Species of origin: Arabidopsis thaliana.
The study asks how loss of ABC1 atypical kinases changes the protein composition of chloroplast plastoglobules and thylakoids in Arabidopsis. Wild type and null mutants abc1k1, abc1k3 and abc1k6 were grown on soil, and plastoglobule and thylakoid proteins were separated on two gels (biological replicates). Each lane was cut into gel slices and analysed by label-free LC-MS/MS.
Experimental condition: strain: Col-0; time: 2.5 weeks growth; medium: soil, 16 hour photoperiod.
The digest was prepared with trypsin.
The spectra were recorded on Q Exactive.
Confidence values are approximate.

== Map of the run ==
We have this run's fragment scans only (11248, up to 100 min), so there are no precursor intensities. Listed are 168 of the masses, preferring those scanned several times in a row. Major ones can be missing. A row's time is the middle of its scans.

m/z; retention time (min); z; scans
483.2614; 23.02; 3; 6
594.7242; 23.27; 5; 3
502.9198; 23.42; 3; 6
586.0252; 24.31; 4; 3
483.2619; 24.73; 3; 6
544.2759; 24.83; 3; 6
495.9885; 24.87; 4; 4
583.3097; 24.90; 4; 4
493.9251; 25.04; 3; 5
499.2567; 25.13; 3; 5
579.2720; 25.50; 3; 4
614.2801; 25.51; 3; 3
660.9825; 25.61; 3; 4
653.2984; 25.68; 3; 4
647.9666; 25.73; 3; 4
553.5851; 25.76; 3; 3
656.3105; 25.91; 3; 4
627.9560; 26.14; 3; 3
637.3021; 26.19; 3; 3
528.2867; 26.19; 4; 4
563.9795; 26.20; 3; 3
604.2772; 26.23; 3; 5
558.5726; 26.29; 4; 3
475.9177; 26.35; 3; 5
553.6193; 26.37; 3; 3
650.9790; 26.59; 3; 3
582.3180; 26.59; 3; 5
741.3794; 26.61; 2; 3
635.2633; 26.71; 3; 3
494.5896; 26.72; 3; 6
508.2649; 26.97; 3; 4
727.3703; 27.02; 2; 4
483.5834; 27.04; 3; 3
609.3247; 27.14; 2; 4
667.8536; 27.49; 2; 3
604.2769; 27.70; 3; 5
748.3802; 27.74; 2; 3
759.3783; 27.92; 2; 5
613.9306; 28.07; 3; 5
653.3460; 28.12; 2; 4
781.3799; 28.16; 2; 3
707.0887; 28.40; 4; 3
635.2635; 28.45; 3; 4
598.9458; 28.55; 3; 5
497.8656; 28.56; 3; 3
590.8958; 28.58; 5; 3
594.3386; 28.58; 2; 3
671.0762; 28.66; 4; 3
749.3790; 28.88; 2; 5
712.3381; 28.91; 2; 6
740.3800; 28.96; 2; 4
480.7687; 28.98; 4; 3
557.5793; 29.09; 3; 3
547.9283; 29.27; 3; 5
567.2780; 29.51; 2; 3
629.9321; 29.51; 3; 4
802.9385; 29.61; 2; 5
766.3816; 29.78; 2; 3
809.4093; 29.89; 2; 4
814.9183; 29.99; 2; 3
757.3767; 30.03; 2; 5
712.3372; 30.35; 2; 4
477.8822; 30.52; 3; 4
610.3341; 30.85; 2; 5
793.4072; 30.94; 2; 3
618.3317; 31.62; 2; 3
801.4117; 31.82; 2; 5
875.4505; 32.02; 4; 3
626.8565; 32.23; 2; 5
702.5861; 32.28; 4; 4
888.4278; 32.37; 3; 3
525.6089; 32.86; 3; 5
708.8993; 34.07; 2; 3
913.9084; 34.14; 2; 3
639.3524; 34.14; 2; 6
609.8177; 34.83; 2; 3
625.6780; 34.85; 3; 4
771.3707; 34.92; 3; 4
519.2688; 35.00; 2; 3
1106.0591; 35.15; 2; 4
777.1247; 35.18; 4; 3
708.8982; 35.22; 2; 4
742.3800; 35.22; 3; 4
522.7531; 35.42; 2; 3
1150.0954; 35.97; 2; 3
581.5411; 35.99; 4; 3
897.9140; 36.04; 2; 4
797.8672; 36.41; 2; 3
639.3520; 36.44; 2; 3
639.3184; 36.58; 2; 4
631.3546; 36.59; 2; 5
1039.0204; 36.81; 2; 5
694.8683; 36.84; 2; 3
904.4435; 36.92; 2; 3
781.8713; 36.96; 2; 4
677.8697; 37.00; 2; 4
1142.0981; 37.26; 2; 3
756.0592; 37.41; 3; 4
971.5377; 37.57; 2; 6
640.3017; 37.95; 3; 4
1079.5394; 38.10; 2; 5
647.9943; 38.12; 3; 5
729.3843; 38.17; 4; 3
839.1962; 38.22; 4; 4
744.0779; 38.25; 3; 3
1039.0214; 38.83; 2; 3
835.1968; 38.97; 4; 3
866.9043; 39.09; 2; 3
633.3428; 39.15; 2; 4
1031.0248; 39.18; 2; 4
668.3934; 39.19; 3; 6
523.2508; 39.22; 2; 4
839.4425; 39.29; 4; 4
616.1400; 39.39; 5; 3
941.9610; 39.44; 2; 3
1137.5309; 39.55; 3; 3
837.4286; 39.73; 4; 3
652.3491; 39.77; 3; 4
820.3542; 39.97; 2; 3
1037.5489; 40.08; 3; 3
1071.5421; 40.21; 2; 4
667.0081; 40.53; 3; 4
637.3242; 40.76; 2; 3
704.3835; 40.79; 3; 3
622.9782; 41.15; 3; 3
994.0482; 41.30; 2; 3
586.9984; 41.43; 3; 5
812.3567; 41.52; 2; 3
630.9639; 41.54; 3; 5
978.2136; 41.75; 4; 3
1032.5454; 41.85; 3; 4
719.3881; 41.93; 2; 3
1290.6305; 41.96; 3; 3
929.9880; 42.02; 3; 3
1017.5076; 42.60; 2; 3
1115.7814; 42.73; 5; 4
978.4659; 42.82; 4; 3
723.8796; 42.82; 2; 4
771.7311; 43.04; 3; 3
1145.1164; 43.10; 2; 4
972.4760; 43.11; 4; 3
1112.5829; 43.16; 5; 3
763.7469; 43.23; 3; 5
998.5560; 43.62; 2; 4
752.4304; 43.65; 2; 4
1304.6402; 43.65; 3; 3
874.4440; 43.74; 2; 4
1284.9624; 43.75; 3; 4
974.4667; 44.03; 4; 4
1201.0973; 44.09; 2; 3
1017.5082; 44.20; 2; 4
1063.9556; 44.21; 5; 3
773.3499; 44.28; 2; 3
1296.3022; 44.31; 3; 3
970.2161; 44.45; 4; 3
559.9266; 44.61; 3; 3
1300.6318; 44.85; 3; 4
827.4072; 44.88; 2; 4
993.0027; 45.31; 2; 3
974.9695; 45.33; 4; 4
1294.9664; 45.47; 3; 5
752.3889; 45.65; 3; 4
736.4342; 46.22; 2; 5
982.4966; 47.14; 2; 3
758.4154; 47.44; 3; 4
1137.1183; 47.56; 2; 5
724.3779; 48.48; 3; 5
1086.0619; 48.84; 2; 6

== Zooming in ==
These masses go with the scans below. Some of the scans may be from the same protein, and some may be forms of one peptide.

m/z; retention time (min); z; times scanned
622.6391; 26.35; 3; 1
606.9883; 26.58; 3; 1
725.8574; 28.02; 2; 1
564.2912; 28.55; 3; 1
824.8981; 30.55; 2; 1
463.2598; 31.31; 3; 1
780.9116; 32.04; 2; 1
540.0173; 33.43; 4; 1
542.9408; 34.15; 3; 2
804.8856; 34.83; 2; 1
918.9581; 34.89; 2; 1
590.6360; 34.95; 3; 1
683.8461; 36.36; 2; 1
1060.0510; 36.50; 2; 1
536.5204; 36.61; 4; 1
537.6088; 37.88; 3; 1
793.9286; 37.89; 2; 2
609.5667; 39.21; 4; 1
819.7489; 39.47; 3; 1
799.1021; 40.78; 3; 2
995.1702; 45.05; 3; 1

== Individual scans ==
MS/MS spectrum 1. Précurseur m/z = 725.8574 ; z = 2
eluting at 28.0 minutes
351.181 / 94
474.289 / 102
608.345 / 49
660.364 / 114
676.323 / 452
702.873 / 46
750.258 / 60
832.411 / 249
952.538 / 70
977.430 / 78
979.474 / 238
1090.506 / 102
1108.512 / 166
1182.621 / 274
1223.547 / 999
What it could be:
1. VKDEFGDGELVDK, very strong
Ion assignments:
474.289 y4
660.364 y6 +GE
832.411 y8 +GD
979.474 y9 +F
1108.512 y10 +E
1223.547 y11 +D
676.323 b6
977.430 b9 +DGE
1090.506 b10 +L

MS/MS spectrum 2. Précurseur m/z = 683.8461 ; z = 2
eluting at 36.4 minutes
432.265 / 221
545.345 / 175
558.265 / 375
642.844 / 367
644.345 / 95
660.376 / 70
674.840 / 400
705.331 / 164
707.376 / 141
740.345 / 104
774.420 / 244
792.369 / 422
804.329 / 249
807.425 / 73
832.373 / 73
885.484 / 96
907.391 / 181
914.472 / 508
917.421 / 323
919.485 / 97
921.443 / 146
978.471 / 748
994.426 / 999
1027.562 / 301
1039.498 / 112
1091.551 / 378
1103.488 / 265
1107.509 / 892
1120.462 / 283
What it could be:
1. QFLGM(+15.99)NDLWVK, very strong
Ion assignments:
432.265 y3 +WVK
545.345 y4 +L
660.376 y5 +D
774.420 y6 +N
921.443 y7 +M(+15.99)
978.471 y8 +G
1091.551 y9 +L
914.472 y8-CH4SO
1027.562 y9-CH4SO
804.329 b7-H2O
917.421 b8-H2O
1103.488 b9-H2O
674.840 precursor-H2O²⁺

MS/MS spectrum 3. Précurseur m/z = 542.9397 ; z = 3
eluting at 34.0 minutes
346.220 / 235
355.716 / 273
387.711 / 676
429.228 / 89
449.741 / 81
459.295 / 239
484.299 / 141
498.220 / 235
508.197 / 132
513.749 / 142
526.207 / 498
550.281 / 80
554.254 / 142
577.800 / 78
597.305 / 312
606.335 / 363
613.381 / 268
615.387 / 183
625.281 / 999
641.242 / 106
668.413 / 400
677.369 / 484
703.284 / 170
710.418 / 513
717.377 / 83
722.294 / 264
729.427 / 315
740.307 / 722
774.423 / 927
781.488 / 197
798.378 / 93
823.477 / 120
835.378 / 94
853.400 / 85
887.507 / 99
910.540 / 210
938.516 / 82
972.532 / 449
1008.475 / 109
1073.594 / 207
What it could be:
1. VSSVEVDLPAM(+15.99)LAQK + an aluminium ion in place of three protons (+23.958 Da) (site open), strong
Ion assignments:
459.295 y4
606.335 y5 +M(+15.99)
677.369 y6 +A
774.423 y7 +P
387.711 y7²⁺
887.507 y8 +L
526.207 b5
625.281 b6 +V
740.307 b7 +D
853.400 b8 +L
710.418 y7-CH4SO
355.716 y7-CH4SO²⁺
508.197 b5-H2O
722.294 b7-H2O
835.378 b8-H2O
498.220 a5

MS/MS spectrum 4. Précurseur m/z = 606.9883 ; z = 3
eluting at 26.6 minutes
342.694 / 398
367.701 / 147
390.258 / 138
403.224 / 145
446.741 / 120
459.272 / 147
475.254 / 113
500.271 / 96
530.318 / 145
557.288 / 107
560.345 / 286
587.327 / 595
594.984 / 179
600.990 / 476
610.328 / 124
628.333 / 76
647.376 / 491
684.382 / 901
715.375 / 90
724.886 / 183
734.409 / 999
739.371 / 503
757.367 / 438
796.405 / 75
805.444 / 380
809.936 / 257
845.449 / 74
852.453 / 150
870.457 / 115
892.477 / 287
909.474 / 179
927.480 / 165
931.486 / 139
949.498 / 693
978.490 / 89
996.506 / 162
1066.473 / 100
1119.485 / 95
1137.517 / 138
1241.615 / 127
What it could be:
1. EAGLKEEIGSASSGIDKK, very strong
Ion assignments:
560.345 y5
647.376 y6 +S
734.409 y7 +S
367.701 y7²⁺
805.444 y8 +A
403.224 y8²⁺
892.477 y9 +S
446.741 y9²⁺
949.498 y10 +G
475.254 y10²⁺
724.886 y14²⁺
809.936 y16²⁺ +GL
845.449 y17²⁺ +A
628.333 b6
757.367 b7 +E
870.457 b8 +I
927.480 b9 +G
715.375 b15²⁺
931.486 y10-H2O
610.328 b6-H2O
739.371 b7-H2O
852.453 b8-H2O
909.474 b9-H2O
996.506 b10-H2O
1241.615 b13-H2O
600.990 precursor-H2O³⁺
500.271 int(LKEE)

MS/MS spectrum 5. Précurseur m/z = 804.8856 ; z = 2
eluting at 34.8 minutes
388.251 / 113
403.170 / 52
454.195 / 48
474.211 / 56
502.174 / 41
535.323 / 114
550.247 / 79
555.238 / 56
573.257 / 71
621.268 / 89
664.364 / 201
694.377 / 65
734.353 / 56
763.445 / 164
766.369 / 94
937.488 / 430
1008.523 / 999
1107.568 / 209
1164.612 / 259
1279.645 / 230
What it could be:
1. AEEDGVAC(+71.04)VEFIAGK, strong
Ion assignments:
388.251 y4
535.323 y5 +F
664.364 y6 +E
763.445 y7 +V
937.488 y8 +C(+71.04)
1008.523 y9 +A
1107.568 y10 +V
1164.612 y11 +G
1279.645 y12 +D
502.174 b5

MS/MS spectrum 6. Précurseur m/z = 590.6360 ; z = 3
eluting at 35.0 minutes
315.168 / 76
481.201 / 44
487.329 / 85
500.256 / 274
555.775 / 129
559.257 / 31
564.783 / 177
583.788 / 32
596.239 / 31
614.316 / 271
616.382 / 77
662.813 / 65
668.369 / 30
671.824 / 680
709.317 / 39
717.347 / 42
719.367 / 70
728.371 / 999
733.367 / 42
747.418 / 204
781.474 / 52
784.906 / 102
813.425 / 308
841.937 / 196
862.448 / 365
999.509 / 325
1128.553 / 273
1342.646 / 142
What it could be:
1. SGGLLDVEHDMEALKR, very strong
Ion assignments:
487.329 y4
616.382 y5 +E
747.418 y6 +M
862.448 y7 +D
999.509 y8 +H
500.256 y8²⁺
1128.553 y9 +E
564.783 y9²⁺
614.316 y10²⁺ +V
1342.646 y11 +D
671.824 y11²⁺
728.371 y12²⁺ +L
784.906 y13²⁺ +L
813.425 y14²⁺ +G
841.937 y15²⁺ +G
315.168 b4
555.775 y9-H2O²⁺
662.813 y11-H2O²⁺
719.367 y12-H2O²⁺

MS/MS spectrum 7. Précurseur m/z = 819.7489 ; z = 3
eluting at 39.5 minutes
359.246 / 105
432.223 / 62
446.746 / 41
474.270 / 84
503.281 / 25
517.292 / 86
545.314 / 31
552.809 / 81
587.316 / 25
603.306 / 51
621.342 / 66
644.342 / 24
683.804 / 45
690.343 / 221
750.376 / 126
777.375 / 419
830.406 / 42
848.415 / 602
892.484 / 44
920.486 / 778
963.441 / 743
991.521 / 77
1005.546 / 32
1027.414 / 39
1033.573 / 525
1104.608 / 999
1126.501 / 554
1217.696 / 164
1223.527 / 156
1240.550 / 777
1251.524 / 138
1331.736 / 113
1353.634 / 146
What it could be:
1. AGELIHEAVLAINYDASSEDIAR, very strong
Ion assignments:
359.246 y3 +IAR
474.270 y4 +D
603.306 y5 +E
690.343 y6 +S
777.375 y7 +S
848.415 y8 +A
963.441 y9 +D
1126.501 y10 +Y
1240.550 y11 +N
1353.634 y12 +I
621.342 b6
750.376 b7 +E
920.486 b9 +AV
1033.573 b10 +L
517.292 b10²⁺
1104.608 b11 +A
552.809 b11²⁺
1217.696 b12 +I
1331.736 b13 +N
830.406 y8-H2O
1223.527 y11-NH3

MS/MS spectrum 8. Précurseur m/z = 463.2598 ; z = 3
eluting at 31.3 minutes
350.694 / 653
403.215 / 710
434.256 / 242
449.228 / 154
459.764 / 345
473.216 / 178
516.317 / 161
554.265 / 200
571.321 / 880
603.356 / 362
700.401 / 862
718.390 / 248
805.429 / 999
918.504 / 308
What it could be:
1. EVQLISFHTVSK, strong
Ion assignments:
434.256 y4
571.321 y5 +H
718.390 y6 +F
805.429 y7 +S
403.215 y7²⁺
918.504 y8 +I
459.764 y8²⁺
350.694 y6-H2O²⁺
473.216 int(SFHT)

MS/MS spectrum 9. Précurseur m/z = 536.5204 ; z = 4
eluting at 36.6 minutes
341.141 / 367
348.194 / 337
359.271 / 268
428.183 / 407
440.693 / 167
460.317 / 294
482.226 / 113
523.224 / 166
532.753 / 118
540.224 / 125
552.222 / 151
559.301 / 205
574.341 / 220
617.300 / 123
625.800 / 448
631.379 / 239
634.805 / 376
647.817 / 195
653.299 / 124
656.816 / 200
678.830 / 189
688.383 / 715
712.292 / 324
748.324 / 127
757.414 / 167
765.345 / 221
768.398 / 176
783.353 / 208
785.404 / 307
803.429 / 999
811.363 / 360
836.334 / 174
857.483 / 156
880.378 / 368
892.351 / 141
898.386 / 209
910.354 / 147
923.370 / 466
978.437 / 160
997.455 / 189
What it could be:
1. FISPNEVSVETIDGGNTIVK + an aluminium ion in place of three protons (+23.958 Da) (site open), weak
Ion assignments:
359.271 y3 +IVK
460.317 y4 +T
631.379 y6 +GN
803.429 y8 +DG
348.194 b3 +FIS
559.301 b5 +PN
712.292 b6 +E(+23.96)
811.363 b7 +V
898.386 b8 +S
997.455 b9 +V
880.378 b8-H2O

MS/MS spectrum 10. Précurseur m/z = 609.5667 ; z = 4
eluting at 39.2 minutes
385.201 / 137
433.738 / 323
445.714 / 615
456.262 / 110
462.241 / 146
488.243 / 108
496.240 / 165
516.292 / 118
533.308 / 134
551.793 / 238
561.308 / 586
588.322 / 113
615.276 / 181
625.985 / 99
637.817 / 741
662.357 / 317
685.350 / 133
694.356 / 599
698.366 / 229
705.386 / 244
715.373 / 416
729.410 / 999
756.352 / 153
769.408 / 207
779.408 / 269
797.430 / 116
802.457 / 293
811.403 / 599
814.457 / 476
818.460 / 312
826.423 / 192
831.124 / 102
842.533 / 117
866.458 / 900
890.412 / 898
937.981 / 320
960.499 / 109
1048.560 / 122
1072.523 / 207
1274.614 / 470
What it could be:
1. FLSNVPGVYAIGDVIPGPM(+15.99)LAHK with an aluminium ion in place of three protons (+23.958 Da) (unlocalised), very weak
Ion assignments:
769.408 y7
385.201 y7²⁺
866.458 y8 +P
433.738 y8²⁺
1274.614 y12
637.817 y12²⁺
694.356 y13²⁺ +I
811.403 y15²⁺ +YA
937.981 y18²⁺ +PGV
462.241 b4
561.308 b5 +V
715.373 b7 +PG
814.457 b8 +V
1048.560 b10 +YA
802.457 y8-CH4SO
662.357 y13-CH4SO²⁺
685.350 y13-H2O²⁺
779.408 y15-CH4SO²⁺
698.366 b7-NH3
797.430 b8-NH3
960.499 b9-NH3
533.308 a5

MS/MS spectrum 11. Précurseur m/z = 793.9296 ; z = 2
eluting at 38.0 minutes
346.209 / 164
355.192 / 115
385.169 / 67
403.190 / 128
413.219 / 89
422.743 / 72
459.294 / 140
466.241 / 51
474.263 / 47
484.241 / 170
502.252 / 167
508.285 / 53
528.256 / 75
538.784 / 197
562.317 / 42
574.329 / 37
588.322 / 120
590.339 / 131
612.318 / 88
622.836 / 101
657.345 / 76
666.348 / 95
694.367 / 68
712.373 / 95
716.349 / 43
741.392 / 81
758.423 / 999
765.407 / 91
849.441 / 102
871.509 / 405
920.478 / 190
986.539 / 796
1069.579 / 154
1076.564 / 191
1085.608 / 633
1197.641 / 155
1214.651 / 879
What it could be:
1. VSSVEVDLPAMLAQK, very strong
Ion assignments:
346.209 y3 +AQK
459.294 y4 +L
590.339 y5 +M
758.423 y7 +PA
871.509 y8 +L
986.539 y9 +D
1085.608 y10 +V
1214.651 y11 +E
502.252 b5
716.349 b7 +VD
741.392 y7-NH3
484.241 b5-H2O
612.318 int(PAMLAQ)

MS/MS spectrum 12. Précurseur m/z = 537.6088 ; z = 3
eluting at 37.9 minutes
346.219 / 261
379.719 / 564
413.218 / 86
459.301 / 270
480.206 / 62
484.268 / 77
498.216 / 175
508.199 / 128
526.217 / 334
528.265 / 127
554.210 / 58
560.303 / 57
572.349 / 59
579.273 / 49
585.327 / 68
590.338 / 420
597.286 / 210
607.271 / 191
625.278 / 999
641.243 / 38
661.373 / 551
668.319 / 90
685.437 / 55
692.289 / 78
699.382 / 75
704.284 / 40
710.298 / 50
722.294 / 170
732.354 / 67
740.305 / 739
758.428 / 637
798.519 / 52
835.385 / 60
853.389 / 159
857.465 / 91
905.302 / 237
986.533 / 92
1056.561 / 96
Relative to scan 3, this peptide measures about 15.99 Da lighter. The peaks in common include scan 3's b5, b6, b7, b8 and y4. Moved by the same mass, divided by the ion's charge: scan 3's y5 to 590.338, y6 to 661.373, y7 to 758.428, y7²⁺ to 379.719.
What it could be:
1. VSSVEVDLPAMLAQK + an aluminium ion in place of three protons (+23.958 Da) (site open), strong
Ion assignments:
459.301 y4
590.338 y5 +M
661.373 y6 +A
758.428 y7 +P
379.719 y7²⁺
986.533 y9 +DL
526.217 b5
625.278 b6 +V
740.305 b7 +D
853.389 b8 +L
508.199 b5-H2O
607.271 b6-H2O
722.294 b7-H2O
835.385 b8-H2O
498.216 a5
597.286 a6

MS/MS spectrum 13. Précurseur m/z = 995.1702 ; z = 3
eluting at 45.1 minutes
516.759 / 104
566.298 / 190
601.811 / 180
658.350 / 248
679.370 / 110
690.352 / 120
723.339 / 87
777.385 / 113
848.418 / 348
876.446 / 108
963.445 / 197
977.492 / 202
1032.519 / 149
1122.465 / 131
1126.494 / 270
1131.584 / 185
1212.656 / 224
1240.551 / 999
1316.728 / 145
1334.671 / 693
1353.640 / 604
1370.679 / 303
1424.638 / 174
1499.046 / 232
Compared with scan 7, this peptide measures about 526.26 Da heavier. Shared peaks include that scan's y6, y7, y8, y9, y10, y11 and y12.
What it could be:
1. IMAPNAGELIHEAVLAINYDASSEDIAR, strong
Ion assignments:
690.352 y6
777.385 y7 +S
848.418 y8 +A
963.445 y9 +D
1126.494 y10 +Y
1240.551 y11 +N
1353.640 y12 +I
1334.671 y25²⁺

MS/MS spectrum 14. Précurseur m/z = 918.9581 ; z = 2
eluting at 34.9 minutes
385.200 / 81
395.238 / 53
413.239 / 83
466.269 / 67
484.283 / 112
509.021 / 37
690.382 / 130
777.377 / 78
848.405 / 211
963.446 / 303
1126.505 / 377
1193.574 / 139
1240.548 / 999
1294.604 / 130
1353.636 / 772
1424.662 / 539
Compared with scan 7, this peptide measures about 620.32 Da lighter. The peaks in common include scan 7's y7, y8, y9, y10, y11 and y12. Shifted by that mass: scan 7's b11 to 484.283 (b5 here).
What it could be:
1. EAVLAINYDASSEDIAR, strong
Ion assignments:
777.377 y7
848.405 y8 +A
963.446 y9 +D
1126.505 y10 +Y
1240.548 y11 +N
1353.636 y12 +I
1424.662 y13 +A
413.239 b4
484.283 b5 +A
466.269 b5-H2O

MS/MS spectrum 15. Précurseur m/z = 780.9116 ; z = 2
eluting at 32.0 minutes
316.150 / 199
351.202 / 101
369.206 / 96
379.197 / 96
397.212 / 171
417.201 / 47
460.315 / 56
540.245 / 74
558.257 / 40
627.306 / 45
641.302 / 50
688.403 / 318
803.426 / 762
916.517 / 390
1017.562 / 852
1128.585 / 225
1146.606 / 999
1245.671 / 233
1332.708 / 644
What it could be:
1. EVSVETIDGGNTIVK, very strong
Ion assignments:
460.315 y4
688.403 y7 +GGN
803.426 y8 +D
916.517 y9 +I
1017.562 y10 +T
1146.606 y11 +E
1245.671 y12 +V
1332.708 y13 +S
316.150 b3 +EVS
1128.585 y11-H2O
397.212 b4-H2O
627.306 b6-H2O
417.201 int(SVET)

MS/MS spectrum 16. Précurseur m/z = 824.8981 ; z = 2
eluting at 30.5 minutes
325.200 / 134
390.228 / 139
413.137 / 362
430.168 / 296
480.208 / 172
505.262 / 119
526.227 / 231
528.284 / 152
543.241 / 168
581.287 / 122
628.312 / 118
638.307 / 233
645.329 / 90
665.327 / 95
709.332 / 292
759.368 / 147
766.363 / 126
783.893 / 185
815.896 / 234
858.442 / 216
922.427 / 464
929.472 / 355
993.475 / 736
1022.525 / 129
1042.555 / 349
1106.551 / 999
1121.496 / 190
What it could be:
1. QGDEILAVNGM(+15.99)DVSGK, strong
Ion assignments:
390.228 y4
505.262 y5 +D
922.427 y9
993.475 y10 +A
1106.551 y11 +L
543.241 b5
759.368 y8-CH4SO
929.472 y10-CH4SO
1042.555 y11-CH4SO
413.137 b4-NH3
638.307 b6-H2O
815.896 precursor-H2O²⁺

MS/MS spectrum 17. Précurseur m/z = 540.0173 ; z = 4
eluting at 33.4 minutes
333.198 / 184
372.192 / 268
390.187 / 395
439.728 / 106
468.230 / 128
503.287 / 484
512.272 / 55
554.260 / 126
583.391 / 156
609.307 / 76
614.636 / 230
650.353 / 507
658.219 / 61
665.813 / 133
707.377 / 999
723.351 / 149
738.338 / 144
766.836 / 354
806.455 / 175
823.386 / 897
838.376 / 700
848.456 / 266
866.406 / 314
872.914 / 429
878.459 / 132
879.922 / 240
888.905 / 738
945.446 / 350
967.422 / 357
What it could be: unknown

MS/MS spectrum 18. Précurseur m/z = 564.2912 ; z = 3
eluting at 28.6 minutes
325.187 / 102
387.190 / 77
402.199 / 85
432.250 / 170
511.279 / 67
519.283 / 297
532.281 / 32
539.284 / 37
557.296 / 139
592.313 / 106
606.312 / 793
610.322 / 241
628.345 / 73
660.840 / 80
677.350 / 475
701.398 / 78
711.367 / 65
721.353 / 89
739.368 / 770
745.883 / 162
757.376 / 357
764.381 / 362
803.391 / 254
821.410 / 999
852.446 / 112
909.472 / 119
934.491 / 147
Against scan 4, this peptide measures about 128.09 Da lighter. The peaks in common include that scan's b7. Shifted by that mass: scan 4's y5 to 432.250 (y4 here), y6 to 519.283 (y5 here), y7 to 606.312 (y6 here), y8 to 677.350 (y7 here), y9 to 764.381 (y8 here).
What it could be:
1. EAGLKEEIGSASSGIDK, very strong
Ion assignments:
432.250 y4
519.283 y5 +S
606.312 y6 +S
677.350 y7 +A
764.381 y8 +S
821.410 y9 +G
934.491 y10 +I
660.840 y13²⁺ +KEE
745.883 y15²⁺ +GL
757.376 b7
803.391 y9-H2O
402.199 y9-H2O²⁺
610.322 b6-H2O
739.368 b7-H2O
852.446 b8-H2O
909.472 b9-H2O
387.190 int(KEE)

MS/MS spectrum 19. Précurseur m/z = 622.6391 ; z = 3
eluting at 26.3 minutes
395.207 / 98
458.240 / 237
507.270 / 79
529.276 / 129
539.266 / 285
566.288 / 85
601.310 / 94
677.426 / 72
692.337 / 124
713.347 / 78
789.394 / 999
What it could be:
1. GLGM(+15.99)HVITHDPYAPADR, strong
Ion assignments:
458.240 y4
529.276 y5 +A
692.337 y6 +Y
789.394 y7 +P
539.266 b10²⁺
601.310 precursor-CH4SO³⁺

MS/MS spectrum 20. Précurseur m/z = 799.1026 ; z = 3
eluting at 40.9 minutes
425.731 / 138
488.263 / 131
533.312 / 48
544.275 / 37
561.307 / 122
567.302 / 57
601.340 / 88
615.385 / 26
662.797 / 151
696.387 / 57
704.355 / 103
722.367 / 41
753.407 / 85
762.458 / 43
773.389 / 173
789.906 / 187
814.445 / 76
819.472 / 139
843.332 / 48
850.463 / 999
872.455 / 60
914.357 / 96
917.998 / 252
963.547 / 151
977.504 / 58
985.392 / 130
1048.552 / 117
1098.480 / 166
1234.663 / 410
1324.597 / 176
What it could be:
1. FLSNVPGVYAIGDVIPGPMLAHK, strong
Ion assignments:
696.387 y6
753.407 y7 +G
850.463 y8 +P
425.731 y8²⁺
963.547 y9 +I
1234.663 y12 +GDV
917.998 y18²⁺
561.307 b5
814.445 b8 +PGV
977.504 b9 +Y
1048.552 b10 +A
544.275 b5-NH3
533.312 a5
601.340 int(PGVYAI)

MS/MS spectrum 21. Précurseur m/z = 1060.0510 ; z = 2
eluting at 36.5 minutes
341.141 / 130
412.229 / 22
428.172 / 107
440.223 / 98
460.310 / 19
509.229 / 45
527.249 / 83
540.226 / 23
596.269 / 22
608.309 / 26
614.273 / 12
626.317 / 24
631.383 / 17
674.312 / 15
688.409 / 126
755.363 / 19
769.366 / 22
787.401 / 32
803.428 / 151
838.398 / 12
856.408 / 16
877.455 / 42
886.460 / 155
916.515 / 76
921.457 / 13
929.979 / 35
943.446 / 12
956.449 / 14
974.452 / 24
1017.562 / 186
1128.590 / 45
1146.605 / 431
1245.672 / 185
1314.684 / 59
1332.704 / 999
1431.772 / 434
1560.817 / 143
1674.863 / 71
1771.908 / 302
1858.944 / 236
Against scan 15, the neutral mass is about 558.28 Da heavier. Shared peaks include that scan's y4, y8, y9, y10, y11, y12 and y13.
What it could be:
1. FISPNEVSVETIDGGNTIVK, very strong
Ion assignments:
460.310 y4
631.383 y6 +GN
803.428 y8 +DG
916.515 y9 +I
1017.562 y10 +T
1146.605 y11 +E
1245.672 y12 +V
1332.704 y13 +S
1431.772 y14 +V
1560.817 y15 +E
1674.863 y16 +N
1771.908 y17 +P
886.460 y17²⁺
1858.944 y18 +S
929.979 y18²⁺
787.401 b7
1128.590 y11-H2O
1314.684 y13-H2O
877.455 y17-H2O²⁺
921.457 y18-NH3²⁺
527.249 int(PNEVS)
626.317 int(PNEVSV)

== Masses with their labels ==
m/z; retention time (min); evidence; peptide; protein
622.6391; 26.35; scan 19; GLGM(+15.99)HVITHDPYAPADR; PGDH3
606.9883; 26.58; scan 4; EAGLKEEIGSASSGIDKK; PGD1
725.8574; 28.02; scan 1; VKDEFGDGELVDK; PGD1
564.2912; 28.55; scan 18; EAGLKEEIGSASSGIDK; PGD1
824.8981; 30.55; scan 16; QGDEILAVNGM(+15.99)DVSGK; CTPA1
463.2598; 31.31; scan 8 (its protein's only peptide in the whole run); EVQLISFHTVSK; GGAT2 (rests on one peptide)
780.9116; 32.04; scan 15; EVSVETIDGGNTIVK; LPD1
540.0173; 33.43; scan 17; unknown; -
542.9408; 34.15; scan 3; VSSVEVDLPAM(+15.99)LAQK with an aluminium ion in place of three protons (+23.958 Da) (unlocalised); LPD1 (or a close relative)
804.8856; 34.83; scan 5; AEEDGVAC(+71.04)VEFIAGK; LPD1 (or a close relative)
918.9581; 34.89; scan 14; EAVLAINYDASSEDIAR; LPD1 (or a close relative)
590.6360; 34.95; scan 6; SGGLLDVEHDMEALKR; TS1
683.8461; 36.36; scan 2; QFLGM(+15.99)NDLWVK; TS1
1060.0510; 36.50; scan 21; FISPNEVSVETIDGGNTIVK; LPD1
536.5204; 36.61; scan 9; FISPNEVSVETIDGGNTIVK + an aluminium ion in place of three protons (+23.958 Da) (site open) (only a guess); LPD1, if the peptide is right
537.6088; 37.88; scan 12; VSSVEVDLPAMLAQK, carrying an aluminium ion in place of three protons (+23.958 Da) at an undetermined site; LPD1 (or a close relative)
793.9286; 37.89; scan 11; VSSVEVDLPAMLAQK; LPD1 (or a close relative)
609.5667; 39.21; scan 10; FLSNVPGVYAIGDVIPGPM(+15.99)LAHK plus an aluminium ion in place of three protons (+23.958 Da), site not determined (only a guess); LPD1, if the peptide is right
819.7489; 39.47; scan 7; AGELIHEAVLAINYDASSEDIAR; LPD1 (or a close relative)
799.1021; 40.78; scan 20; FLSNVPGVYAIGDVIPGPMLAHK; LPD1
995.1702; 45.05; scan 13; IMAPNAGELIHEAVLAINYDASSEDIAR; LPD1

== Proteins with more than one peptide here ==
- Scans 1, 4 and 18: 3 peptides of 6-phosphogluconate dehydrogenase, decarboxylating 1, chloroplastic (PGD1, Q9SH69). These scans cover residues 246-258 and 311-328 of its 487 residues.
- Scans 2 and 6: 2 peptides of Threonine synthase 1, chloroplastic (TS1, Q9S7B5). These scans cover residues 107-122 and 182-192 of its 526 residues.
- Scans 3, 5, 7, 11, 12, 13, 14, 15, 20 and 21: 8 peptides of Dihydrolipoyl dehydrogenase 1, mitochondrial (LPD1, Q9M5K3). These scans cover residues 114-128, 157-176, 342-379 and 454-481 of its 507 residues. 4 of the peptides could also come from a close relative. Scans 9 and 10 may belong here too.